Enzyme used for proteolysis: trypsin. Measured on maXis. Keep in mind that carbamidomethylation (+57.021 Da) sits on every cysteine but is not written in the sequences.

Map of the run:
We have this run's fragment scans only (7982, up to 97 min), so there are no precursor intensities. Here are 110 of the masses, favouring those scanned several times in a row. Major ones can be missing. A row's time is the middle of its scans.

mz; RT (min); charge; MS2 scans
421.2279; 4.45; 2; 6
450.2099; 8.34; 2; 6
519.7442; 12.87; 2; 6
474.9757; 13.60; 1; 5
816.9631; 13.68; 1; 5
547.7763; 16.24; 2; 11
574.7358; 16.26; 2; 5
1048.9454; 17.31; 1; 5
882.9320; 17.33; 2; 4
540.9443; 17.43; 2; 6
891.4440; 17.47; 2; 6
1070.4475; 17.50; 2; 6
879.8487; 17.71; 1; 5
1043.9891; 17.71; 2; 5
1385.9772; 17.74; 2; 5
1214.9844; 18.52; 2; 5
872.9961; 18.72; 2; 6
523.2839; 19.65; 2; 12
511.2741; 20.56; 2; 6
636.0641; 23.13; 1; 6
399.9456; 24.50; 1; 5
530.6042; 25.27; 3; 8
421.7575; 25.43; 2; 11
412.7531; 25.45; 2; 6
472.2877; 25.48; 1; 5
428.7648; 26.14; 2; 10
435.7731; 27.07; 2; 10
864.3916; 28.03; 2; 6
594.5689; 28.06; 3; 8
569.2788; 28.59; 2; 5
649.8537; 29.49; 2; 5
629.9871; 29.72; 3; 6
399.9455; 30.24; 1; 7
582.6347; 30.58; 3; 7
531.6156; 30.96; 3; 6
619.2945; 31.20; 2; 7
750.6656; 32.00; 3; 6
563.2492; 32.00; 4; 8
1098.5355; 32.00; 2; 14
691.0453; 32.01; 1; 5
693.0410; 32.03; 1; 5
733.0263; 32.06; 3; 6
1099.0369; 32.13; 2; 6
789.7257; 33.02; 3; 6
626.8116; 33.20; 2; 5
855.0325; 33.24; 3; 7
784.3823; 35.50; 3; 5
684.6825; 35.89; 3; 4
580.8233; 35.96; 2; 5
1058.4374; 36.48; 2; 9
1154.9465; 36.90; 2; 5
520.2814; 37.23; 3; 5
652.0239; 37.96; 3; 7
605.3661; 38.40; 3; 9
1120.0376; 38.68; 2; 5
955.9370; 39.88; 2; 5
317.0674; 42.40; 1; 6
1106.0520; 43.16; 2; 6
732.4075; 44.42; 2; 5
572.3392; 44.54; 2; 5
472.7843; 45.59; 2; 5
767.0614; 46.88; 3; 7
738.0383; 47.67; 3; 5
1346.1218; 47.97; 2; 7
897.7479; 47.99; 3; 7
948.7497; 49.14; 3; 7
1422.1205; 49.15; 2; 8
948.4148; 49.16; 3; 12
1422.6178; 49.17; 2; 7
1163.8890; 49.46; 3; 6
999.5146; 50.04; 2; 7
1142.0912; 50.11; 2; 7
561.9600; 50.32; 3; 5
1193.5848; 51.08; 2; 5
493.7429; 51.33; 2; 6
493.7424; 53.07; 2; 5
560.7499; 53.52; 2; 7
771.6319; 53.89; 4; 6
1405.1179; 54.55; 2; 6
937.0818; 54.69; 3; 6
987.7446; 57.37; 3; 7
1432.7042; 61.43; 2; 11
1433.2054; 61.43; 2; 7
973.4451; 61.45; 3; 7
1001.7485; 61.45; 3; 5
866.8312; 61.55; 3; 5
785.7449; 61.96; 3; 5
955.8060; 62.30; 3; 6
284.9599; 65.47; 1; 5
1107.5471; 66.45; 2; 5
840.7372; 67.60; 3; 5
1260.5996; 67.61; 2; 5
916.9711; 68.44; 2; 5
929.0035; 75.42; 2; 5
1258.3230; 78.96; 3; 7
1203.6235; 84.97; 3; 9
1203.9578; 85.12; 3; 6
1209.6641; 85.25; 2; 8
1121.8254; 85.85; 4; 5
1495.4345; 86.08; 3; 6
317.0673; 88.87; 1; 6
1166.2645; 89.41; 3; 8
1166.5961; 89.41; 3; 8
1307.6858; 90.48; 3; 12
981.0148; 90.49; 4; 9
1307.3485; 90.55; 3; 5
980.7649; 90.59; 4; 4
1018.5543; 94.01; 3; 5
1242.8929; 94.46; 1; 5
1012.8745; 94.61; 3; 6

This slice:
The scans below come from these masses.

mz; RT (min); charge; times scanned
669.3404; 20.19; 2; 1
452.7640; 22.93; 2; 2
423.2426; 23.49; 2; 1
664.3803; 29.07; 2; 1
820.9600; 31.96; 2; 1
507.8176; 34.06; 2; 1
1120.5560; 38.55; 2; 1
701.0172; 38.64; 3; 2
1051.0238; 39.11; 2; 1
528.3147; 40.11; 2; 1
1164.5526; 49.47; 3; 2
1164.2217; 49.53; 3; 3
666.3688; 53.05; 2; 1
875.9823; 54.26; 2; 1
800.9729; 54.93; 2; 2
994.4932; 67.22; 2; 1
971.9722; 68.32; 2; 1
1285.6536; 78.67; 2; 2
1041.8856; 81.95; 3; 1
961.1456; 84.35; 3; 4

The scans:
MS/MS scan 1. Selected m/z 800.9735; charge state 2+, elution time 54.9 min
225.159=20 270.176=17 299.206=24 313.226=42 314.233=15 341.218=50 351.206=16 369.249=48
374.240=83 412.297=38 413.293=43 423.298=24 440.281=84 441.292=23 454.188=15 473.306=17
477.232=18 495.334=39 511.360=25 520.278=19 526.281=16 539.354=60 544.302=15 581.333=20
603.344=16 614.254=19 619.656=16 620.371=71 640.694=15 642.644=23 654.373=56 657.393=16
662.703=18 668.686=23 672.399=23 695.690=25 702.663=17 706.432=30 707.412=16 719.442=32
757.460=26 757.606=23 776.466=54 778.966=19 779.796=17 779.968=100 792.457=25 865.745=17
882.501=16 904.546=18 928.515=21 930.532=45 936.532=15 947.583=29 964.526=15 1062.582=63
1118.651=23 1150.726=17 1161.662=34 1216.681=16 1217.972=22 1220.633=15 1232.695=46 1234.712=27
Annotated peaks:
374.240,y3
473.306,y4
620.371,y5
719.442,y6
776.466,y7
947.583,y8
1062.582,y9
1161.662,y10
581.333,y10^2
1232.695,y11
270.176,b3
369.249,b4
440.281,b5
539.354,b6
654.373,b7
882.501,b9
603.344,y5-17
930.532,y8-17
657.393,y12-18^2
511.360,a6
792.457,precursor-17^2
341.218,internal GLVA
Leading candidate: VGLVAVDK[Carbamyl]GVFVLNK - high, 90%

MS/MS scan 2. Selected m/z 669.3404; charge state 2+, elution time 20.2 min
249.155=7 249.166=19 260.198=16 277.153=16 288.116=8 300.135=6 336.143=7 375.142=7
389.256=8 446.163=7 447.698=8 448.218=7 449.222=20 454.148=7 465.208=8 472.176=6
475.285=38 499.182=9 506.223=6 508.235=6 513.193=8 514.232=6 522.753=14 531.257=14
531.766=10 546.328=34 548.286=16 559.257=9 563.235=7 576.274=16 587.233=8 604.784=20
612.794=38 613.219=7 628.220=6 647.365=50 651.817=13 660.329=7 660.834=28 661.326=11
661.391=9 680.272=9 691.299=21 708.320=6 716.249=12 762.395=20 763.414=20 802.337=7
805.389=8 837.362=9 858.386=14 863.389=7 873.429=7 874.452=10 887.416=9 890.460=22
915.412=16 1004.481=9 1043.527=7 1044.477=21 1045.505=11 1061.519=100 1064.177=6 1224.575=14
Annotated peaks:
260.198,y2
475.285,y4
546.328,y5
647.365,y6
762.395,y7
890.460,y8
1004.481,y9
1061.519,y10
531.257,y10^2
1224.575,y11
612.794,y11^2
277.153,b2
448.218,b4
576.274,b5
691.299,b6
863.389,b8
873.429,y8-17
1043.527,y10-18
1044.477,y10-17
522.753,y10-17^2
559.257,b5-17
249.155,a2
660.329,precursor-18^2
660.834,precursor-17^2
288.116,internal DTA
Leading candidate: IYGNQDTASQLK - very high, 99%

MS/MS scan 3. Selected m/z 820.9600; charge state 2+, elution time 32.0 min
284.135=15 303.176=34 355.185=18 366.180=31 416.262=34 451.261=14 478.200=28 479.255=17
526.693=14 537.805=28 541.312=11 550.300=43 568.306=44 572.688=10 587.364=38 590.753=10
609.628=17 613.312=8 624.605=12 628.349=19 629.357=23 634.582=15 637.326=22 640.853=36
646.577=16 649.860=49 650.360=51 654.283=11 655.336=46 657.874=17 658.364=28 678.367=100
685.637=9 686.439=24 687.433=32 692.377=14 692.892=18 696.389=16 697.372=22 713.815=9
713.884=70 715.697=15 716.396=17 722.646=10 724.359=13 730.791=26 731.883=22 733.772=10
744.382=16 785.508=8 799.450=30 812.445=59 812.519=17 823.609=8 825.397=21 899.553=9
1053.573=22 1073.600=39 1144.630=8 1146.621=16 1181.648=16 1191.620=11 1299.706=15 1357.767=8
Annotated peaks:
303.176,y2
416.262,y3
587.364,y4
686.439,y5
785.508,y6
899.553,y7
1073.600,y9
1144.630,y10
649.860,y12^2
678.367,y13^2
713.884,y14^2
568.306,b7
655.336,b8
640.853,y12-18^2
479.255,b6-18
550.300,b7-18
637.326,b8-18
724.359,b9-18
812.445,precursor-17^2
650.360,y12^2 iso1
Leading candidate: TLAGPGASSNVVK[Carbamyl]LQR - high, 90%

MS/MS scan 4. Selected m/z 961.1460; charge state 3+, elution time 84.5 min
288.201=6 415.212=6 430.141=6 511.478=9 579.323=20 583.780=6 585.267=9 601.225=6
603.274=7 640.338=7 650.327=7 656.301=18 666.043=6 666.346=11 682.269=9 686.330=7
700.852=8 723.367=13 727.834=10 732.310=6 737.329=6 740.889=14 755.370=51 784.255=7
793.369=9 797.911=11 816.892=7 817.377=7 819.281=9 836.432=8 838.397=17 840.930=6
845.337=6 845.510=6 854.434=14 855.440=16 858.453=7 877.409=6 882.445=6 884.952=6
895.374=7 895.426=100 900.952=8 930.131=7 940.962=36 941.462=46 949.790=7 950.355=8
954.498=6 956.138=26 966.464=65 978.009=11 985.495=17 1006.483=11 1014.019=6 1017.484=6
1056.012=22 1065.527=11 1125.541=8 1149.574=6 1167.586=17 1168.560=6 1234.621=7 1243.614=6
Annotated peaks: nothing assigned
Leading candidate: unidentified

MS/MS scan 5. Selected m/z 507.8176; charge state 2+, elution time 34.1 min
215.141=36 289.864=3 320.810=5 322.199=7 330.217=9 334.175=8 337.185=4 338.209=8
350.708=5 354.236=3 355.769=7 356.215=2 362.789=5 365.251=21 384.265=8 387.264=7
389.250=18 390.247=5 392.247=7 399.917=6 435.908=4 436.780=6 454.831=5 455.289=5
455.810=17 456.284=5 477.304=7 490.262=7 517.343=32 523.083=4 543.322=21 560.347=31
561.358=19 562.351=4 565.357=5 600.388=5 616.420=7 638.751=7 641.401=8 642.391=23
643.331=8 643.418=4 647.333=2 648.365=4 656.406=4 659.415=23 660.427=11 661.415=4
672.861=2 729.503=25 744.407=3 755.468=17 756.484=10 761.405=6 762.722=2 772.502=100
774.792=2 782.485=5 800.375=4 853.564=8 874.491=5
Annotated peaks:
389.250,y3
560.347,y4
659.415,y5
330.217,y5^2
772.502,y6
356.215,b3
455.289,b4
543.322,y4-17
641.401,y5-18
642.391,y5-17
755.468,y6-17
338.209,b3-18
215.141,a2
Leading candidate: EILVK[Carbamyl]TLR - high, 90%

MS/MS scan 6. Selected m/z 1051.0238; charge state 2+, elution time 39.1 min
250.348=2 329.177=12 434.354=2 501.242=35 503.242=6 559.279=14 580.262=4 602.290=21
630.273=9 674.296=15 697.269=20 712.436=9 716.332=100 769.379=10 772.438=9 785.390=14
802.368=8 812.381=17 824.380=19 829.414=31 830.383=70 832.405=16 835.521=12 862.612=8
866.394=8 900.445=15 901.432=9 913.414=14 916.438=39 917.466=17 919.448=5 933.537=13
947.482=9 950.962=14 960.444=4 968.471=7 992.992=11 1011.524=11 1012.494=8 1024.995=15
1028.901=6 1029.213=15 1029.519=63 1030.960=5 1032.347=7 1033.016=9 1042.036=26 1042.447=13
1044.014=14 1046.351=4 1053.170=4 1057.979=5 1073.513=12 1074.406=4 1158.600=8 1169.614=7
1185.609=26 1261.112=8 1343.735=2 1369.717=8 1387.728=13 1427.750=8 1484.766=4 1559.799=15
Annotated peaks:
501.242,y4
602.290,y5
716.332,y6
829.414,y7
916.438,y8
1029.519,y9
1427.750,y13
900.445,y16^2
950.962,y17^2
559.279,b5
674.296,b6
830.383,b8
901.432,b9
1185.609,b11
1011.524,y9-18
1012.494,y9-17
812.381,b8-18
1042.036,precursor-18^2
Leading candidate: SLTQEDGVAK[Carbamyl]LSINTPDNR - high, 85%

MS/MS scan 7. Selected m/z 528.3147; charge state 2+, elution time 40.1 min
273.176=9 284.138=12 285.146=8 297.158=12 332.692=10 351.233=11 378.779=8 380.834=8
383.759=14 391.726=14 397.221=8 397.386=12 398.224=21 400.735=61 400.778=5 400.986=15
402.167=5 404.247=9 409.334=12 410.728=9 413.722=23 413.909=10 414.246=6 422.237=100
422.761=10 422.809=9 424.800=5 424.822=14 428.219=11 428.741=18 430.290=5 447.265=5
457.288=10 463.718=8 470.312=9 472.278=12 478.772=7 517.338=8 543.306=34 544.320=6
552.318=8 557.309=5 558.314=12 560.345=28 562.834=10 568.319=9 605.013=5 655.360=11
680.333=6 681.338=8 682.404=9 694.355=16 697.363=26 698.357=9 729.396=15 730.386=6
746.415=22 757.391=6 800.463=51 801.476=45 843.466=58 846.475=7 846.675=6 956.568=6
Annotated peaks:
447.265,y3
560.345,y4
746.415,y5
843.466,y6
422.237,y6^2
956.568,y7
543.306,y4-17
729.396,y5-17
413.722,y6-17^2
397.221,internal LPW
697.363,internal PWLK[Carbamyl]E
Leading candidate: VLPWLK[Carbamyl]EK - moderate, 65% or VLPWLKEK[Carbamyl] - very low, 20%

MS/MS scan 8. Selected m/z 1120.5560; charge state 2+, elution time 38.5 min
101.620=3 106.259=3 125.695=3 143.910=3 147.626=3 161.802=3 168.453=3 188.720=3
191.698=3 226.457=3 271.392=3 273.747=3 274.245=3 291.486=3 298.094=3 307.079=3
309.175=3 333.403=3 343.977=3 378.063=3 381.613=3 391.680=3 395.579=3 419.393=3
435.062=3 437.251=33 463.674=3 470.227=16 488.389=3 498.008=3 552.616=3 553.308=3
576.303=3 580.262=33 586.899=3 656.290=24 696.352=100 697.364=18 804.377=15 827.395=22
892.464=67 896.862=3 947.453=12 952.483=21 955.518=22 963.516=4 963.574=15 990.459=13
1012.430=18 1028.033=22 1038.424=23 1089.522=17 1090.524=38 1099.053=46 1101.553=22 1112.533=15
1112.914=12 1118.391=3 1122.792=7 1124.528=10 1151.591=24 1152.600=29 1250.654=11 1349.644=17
Annotated peaks:
696.352,y6
892.464,y8
963.516,y9
1151.591,y11
576.303,y11^2
1250.654,y12
470.227,b5
656.290,b7
827.395,b8
990.459,b9
1089.522,b10
1152.600,y11 iso1
Leading candidate: GEPVSADK[Carbamyl]YVTSAPVPEPEPK - low, 40%

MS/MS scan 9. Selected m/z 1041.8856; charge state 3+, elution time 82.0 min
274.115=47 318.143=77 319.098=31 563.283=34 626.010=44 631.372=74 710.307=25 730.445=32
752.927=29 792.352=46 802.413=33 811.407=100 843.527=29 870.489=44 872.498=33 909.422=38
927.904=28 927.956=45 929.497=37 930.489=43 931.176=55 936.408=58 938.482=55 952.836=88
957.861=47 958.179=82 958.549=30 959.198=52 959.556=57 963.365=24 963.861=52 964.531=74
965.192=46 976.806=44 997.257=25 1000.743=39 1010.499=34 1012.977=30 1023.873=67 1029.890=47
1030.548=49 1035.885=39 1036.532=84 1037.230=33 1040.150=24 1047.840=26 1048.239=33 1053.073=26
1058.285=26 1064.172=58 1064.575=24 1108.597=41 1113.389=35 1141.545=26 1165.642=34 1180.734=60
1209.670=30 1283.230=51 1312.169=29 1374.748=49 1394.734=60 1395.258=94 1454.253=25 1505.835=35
Annotated peaks:
631.372,y5
730.445,y6
843.527,y7
958.549,y8
870.489,y15^2
1394.734,y24^2
909.422,b8
318.143,b3-18
792.352,b7-18
1035.885,precursor-18^3
Leading candidate: FSTPEFTVLNTFHVPSFTIDLVEIKAK[Carbamyl] - very low, 25% or FSTPEFTVLNTFHVPSFTIDLVEIK[Carbamyl]AK - very low, 10%

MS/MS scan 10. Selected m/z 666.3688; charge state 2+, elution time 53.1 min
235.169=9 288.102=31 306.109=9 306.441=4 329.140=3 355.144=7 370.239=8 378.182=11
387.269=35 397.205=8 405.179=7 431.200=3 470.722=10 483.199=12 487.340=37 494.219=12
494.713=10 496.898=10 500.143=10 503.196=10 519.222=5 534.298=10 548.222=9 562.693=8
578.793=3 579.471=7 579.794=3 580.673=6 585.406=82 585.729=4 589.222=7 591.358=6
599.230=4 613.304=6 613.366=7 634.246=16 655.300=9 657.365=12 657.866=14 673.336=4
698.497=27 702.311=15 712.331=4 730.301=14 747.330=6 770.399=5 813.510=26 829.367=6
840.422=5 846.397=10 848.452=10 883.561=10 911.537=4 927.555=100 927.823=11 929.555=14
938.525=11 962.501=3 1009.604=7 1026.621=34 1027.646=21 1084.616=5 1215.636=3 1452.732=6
Annotated peaks:
387.269,y3
585.406,y5
698.497,y6
813.510,y7
927.555,y8
1026.621,y9
306.109,b3
405.179,b4
519.222,b5
634.246,b6
747.330,b7
846.397,b8
370.239,y3-17
1009.604,y9-17
288.102,b3-18
730.301,b7-17
829.367,b8-17
657.365,precursor-18^2
657.866,precursor-18^2 iso1
Leading candidate: SSMVNDLVVLVR - high, 95%

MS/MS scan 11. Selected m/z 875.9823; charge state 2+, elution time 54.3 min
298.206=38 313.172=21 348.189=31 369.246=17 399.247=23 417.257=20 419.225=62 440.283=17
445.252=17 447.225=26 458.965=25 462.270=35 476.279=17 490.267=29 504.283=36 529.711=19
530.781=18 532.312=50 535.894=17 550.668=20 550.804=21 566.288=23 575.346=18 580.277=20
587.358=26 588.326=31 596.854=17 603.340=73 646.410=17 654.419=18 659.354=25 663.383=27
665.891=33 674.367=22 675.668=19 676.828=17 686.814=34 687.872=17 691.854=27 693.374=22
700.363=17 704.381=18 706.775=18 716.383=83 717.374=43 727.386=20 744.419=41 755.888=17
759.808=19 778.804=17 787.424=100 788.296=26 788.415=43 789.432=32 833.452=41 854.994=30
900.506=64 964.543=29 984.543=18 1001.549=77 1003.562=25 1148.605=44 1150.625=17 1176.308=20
Annotated peaks:
417.257,y3
659.354,y5
716.383,y6
787.424,y7
900.506,y8
1001.549,y9
1148.605,y10
691.854,y12^2
727.386,y13^2
369.246,b4
532.312,b5
603.340,b6
964.543,b9
399.247,y3-18
566.288,y10-17^2
833.452,b8-18
348.189,internal LAY
419.225,internal LAYA
Leading candidate: ALLAYAFTLAGNQAK[Carbamyl]R - high, 90%

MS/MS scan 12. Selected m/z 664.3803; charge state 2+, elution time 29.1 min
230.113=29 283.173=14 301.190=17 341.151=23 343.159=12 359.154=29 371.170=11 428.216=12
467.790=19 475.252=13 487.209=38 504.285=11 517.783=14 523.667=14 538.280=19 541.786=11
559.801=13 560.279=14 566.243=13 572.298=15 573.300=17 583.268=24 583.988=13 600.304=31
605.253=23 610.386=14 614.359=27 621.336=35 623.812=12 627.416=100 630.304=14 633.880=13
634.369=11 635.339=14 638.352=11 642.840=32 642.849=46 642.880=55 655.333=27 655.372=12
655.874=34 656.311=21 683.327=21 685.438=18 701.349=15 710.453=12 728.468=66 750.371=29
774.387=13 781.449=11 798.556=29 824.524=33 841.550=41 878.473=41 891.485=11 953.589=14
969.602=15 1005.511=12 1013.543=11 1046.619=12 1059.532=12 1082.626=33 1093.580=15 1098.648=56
Annotated peaks:
627.416,y5
728.468,y6
841.550,y7
969.602,y8
1098.648,y9
230.113,b2
359.154,b3
487.209,b4
600.304,b5
701.349,b6
301.190,y2-17
610.386,y5-17
710.453,y6-18
824.524,y7-17
341.151,b3-18
583.268,b5-17
683.327,b6-18
572.298,a5
655.372,precursor-18^2
655.874,precursor-17^2
Leading candidate: TQEQLTPLVK[Carbamyl]K - moderate, 80% or TQEQLTPLVKK[Carbamyl] - very low, 5%

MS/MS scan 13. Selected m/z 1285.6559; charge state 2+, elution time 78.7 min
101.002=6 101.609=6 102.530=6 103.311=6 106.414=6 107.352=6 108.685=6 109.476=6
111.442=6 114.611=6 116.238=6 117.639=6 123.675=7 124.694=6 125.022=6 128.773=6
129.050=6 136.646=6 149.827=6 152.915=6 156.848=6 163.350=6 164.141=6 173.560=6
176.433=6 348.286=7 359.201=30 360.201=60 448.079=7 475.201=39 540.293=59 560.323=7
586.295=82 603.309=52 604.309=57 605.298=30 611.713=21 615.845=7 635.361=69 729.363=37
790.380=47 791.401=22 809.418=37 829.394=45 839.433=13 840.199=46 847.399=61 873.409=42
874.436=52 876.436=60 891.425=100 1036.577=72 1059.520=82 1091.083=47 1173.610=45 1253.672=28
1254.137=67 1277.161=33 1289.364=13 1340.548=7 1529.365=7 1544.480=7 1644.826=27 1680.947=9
Annotated peaks:
359.201,y3
635.361,y5
839.433,y7
604.309,b5
790.380,b6
891.425,b7
1059.520,b9
586.295,b5-18
873.409,b7-18
Leading candidate: M[Oxidation]LETIWTPALSFQPVGFYLPSR selected as M+1 - low, 40%

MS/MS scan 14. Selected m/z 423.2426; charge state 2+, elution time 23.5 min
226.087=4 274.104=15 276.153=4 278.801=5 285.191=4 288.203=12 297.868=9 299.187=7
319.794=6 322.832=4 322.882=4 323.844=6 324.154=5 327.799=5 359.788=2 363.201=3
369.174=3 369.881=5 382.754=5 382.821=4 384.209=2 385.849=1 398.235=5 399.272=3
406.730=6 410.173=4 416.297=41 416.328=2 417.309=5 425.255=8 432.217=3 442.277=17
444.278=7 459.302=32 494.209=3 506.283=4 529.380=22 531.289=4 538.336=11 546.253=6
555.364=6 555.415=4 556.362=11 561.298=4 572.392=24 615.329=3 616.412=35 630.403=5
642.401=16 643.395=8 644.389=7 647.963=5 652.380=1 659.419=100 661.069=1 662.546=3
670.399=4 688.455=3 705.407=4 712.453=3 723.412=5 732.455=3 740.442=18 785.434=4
Annotated peaks:
288.203,y2
459.302,y3
572.392,y4
659.419,y5
274.104,b3
442.277,y3-17
555.364,y4-17
642.401,y5-17
712.453,y6-18
369.174,b4-18
Leading candidate: DASLK[Carbamyl]LR - high, 90%

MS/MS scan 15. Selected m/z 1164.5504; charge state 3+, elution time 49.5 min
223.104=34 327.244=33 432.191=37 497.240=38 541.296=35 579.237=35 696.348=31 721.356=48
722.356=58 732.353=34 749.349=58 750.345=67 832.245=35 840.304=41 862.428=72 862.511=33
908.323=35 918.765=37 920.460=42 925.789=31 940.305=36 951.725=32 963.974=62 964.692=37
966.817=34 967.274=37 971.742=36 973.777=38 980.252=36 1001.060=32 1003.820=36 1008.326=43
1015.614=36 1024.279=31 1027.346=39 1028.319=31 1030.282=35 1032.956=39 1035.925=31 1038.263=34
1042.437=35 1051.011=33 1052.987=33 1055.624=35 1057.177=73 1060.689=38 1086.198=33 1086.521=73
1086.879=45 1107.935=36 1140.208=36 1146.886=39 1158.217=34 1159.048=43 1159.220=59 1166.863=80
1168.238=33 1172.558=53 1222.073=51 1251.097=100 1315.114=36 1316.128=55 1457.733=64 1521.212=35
Annotated peaks:
696.348,y11^2
920.460,y15^2
963.974,y16^2
1251.097,y22^2
1315.114,y23^2
1521.212,y27^2
1057.177,y28^3
579.237,b5
749.349,b7
862.428,b8
432.191,b4-18
721.356,a7
1158.217,precursor-18^3
722.356,a7 iso1
750.345,b7 iso1
Leading candidate: AYSQEGIIQGTEETGSTLYAPYSTHFQLQN[Deamidated]R selected as M+1 - low, 40% or AYSQEGIIQGTEETGSTLYAPYSTHFQ[Deamidated]LQNR selected as M+1 - very low, 10% or AYSQEGIIQGTEETGSTLYAPYSTHFQLQ[Deamidated]NR selected as M+1 - very low, 10%

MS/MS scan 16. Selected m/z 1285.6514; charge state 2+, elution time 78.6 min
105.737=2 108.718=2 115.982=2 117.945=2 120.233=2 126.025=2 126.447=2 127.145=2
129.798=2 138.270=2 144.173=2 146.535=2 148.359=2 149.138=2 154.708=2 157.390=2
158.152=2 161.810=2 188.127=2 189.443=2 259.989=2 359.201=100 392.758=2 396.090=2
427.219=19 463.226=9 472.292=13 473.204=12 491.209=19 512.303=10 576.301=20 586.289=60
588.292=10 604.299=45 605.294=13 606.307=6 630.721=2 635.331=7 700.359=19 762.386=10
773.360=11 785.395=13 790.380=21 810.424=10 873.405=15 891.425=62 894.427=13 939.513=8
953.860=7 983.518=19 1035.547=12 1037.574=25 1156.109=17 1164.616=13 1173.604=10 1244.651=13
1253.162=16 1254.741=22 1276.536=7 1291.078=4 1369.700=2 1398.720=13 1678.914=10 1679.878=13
Annotated peaks:
359.201,y3
472.292,y4
1035.547,y9
1164.616,y10
1398.720,y12
1679.878,y15
491.209,b4
604.299,b5
790.380,b6
891.425,b7
427.219,b4-64
473.204,b4-18
586.289,b5-18
873.405,b7-18
576.301,a5
762.386,a6
Leading candidate: M[Oxidation]LETIWTPALSFQ[Deamidated]PVGFYLPSR - very low, 25%

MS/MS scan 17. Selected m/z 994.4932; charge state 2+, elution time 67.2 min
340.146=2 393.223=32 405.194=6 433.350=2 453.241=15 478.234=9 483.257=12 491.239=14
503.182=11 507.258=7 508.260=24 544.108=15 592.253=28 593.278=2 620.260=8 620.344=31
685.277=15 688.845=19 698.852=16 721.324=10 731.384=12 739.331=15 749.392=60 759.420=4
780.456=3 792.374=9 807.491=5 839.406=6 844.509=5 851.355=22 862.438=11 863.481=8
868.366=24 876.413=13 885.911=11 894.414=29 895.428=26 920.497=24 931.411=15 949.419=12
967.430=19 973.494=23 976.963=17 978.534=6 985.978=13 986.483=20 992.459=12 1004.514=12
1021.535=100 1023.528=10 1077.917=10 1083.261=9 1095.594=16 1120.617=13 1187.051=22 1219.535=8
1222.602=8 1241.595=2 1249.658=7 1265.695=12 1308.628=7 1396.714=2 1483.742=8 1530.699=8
Annotated peaks:
393.223,y3
507.258,y4
620.344,y5
749.392,y6
920.497,y7
1021.535,y8
1120.617,y9
1249.658,y10
1396.714,y11
698.852,y11^2
894.414,y14^2
592.253,b5
739.331,b6
868.366,b7
967.430,b8
731.384,y6-18
1004.514,y8-17
885.911,y14-17^2
721.324,b6-18
949.419,b8-18
985.978,precursor-17^2
986.483,precursor-17^2 iso1
Leading candidate: SLFEDFEVTK[Carbamyl]EINAFR - high, 90%

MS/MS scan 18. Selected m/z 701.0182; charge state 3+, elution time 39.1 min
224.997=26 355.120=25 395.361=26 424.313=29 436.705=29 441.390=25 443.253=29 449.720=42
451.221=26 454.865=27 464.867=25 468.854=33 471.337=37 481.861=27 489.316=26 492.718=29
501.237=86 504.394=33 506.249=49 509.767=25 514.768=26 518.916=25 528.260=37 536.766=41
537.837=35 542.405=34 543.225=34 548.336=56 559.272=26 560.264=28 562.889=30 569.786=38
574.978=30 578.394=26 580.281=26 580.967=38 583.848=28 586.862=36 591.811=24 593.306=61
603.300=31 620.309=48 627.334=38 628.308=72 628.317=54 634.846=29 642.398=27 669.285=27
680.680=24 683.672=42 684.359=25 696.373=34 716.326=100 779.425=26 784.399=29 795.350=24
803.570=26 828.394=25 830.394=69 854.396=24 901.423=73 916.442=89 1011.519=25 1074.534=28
Annotated peaks:
501.237,y4
716.326,y6
916.442,y8
559.272,b5
830.394,b8
901.423,b9
536.766,b10^2
593.306,b11^2
449.720,y8-18^2
1011.519,y9-18
591.811,y10-18^2
627.334,y11-18^2
528.260,b10-17^2
628.308,b12-17^2
684.359,b13-18^2
Leading candidate: SLTQEDGVAK[Carbamyl]LSINTPDNR - low, 40%

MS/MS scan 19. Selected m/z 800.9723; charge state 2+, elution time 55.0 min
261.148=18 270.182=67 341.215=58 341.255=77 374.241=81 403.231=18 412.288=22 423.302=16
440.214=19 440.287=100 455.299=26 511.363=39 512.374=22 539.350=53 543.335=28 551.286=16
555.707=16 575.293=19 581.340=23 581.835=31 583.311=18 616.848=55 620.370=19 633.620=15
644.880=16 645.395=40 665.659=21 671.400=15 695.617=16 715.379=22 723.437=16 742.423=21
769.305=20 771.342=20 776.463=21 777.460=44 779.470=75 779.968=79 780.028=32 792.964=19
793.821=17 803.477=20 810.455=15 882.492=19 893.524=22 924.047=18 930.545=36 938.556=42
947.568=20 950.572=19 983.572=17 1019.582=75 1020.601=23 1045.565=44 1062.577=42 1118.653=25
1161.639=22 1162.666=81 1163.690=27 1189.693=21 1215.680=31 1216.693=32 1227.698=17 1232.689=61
The same precursor as scan 1 and at about the same time. The peaks in common include that scan's y3, y5, y7, y8, y9, y10, y10^2 and y11.
Annotated peaks:
374.241,y3
620.370,y5
776.463,y7
947.568,y8
1062.577,y9
1161.639,y10
581.340,y10^2
1232.689,y11
616.848,y11^2
270.182,b3
440.287,b5
539.350,b6
882.492,b9
1227.698,b12
930.545,y8-17
1045.565,y9-17
1215.680,y11-17
742.423,y14-18^2
412.288,a5
341.215,internal GLVA
403.231,internal GVFV
1216.693,y11-17 iso1
Leading candidate: VGLVAVDK[Carbamyl]GVFVLNK - high, 90%

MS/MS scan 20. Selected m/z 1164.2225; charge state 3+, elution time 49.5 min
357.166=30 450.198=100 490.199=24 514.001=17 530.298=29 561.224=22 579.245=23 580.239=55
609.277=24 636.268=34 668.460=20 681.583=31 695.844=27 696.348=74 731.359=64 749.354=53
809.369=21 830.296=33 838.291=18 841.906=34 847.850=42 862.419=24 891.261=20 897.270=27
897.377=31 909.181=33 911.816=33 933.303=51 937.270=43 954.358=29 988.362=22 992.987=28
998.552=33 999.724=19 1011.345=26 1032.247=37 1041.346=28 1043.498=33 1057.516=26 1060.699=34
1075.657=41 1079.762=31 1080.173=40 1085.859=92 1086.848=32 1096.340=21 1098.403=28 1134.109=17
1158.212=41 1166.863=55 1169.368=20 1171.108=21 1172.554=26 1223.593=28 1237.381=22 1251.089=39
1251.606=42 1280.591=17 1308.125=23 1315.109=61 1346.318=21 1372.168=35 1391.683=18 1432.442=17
Annotated peaks:
530.298,y4
1391.683,y11
696.348,y11^2
1251.089,y22^2
1315.109,y23^2
450.198,b4
579.245,b5
636.268,b6
749.354,b7
862.419,b8
561.224,b5-18
1158.212,precursor-18^3
Leading candidate: AYSQEGIIQGTEETGSTLYAPYSTHFQ[Deamidated]LQNR - low, 40% or AYSQEGIIQGTEETGSTLYAPYSTHFQLQN[Deamidated]R - very low, 25% or AYSQEGIIQGTEETGSTLYAPYSTHFQLQNR selected as M+1 - very low, 15% or AYSQEGIIQGTEETGSTLYAPYSTHFQLQ[Deamidated]NR - very low, 5%

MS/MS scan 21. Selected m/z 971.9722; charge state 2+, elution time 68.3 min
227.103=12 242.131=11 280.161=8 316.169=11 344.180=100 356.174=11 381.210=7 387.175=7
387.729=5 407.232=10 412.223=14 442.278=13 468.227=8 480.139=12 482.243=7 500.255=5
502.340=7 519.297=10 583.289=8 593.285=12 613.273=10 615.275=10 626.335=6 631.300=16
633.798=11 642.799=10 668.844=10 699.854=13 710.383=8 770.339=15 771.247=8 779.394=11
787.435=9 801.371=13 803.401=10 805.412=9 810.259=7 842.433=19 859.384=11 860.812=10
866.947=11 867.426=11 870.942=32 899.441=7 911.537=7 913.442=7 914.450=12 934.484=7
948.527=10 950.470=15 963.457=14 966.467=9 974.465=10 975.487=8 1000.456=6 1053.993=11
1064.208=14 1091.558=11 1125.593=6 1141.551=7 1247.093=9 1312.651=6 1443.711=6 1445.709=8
Annotated peaks:
344.180,y3
1141.551,y10
1312.651,y11
1443.711,y12
870.942,y15^2
387.175,b4
500.255,b5
631.300,b6
913.442,b16^2
482.243,b5-18
963.457,precursor-17^2
Leading candidate: MAPSIMK[Carbamyl]SLMDHTIPEV - low, 40%

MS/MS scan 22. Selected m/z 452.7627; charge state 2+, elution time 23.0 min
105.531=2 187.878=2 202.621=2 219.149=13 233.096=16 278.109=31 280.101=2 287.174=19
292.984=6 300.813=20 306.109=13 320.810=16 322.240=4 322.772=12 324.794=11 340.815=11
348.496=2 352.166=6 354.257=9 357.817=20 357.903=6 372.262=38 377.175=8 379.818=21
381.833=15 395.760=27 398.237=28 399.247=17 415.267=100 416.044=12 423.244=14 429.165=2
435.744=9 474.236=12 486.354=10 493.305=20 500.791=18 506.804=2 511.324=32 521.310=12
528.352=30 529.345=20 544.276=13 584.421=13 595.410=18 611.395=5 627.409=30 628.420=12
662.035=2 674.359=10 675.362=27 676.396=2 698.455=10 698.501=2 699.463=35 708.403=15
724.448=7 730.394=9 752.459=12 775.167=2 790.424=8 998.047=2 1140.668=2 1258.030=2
Annotated peaks: nothing assigned
Leading candidate: unknown

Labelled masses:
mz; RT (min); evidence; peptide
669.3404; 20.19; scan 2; IYGNQDTASQLK
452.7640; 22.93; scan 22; unlabelled
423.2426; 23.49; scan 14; DASLK[Carbamyl]LR
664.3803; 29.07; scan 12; TQEQLTPLVK[Carbamyl]K (site uncertain)
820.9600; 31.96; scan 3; TLAGPGASSNVVK[Carbamyl]LQR
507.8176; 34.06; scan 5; EILVK[Carbamyl]TLR
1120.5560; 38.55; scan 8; GEPVSADK[Carbamyl]YVTSAPVPEPEPK (only a guess)
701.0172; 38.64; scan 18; SLTQEDGVAK[Carbamyl]LSINTPDNR (only a guess)
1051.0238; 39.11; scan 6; SLTQEDGVAK[Carbamyl]LSINTPDNR
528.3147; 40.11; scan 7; VLPWLK[Carbamyl]EK (site uncertain)
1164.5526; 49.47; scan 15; AYSQEGIIQGTEETGSTLYAPYSTHFQLQN[Deamidated]R selected as M+1 (only a guess)
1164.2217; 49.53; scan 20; AYSQEGIIQGTEETGSTLYAPYSTHFQ[Deamidated]LQNR (uncertain)
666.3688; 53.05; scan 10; SSMVNDLVVLVR
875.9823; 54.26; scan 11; ALLAYAFTLAGNQAK[Carbamyl]R
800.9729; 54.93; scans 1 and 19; VGLVAVDK[Carbamyl]GVFVLNK
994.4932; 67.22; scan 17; SLFEDFEVTK[Carbamyl]EINAFR
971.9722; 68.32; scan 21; MAPSIMK[Carbamyl]SLMDHTIPEV (only a guess)
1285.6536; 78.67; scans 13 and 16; M[Oxidation]LETIWTPALSFQPVGFYLPSR selected as M+1 (only a guess)
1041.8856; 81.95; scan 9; FSTPEFTVLNTFHVPSFTIDLVEIKAK[Carbamyl] (only a guess)
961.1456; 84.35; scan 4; unlabelled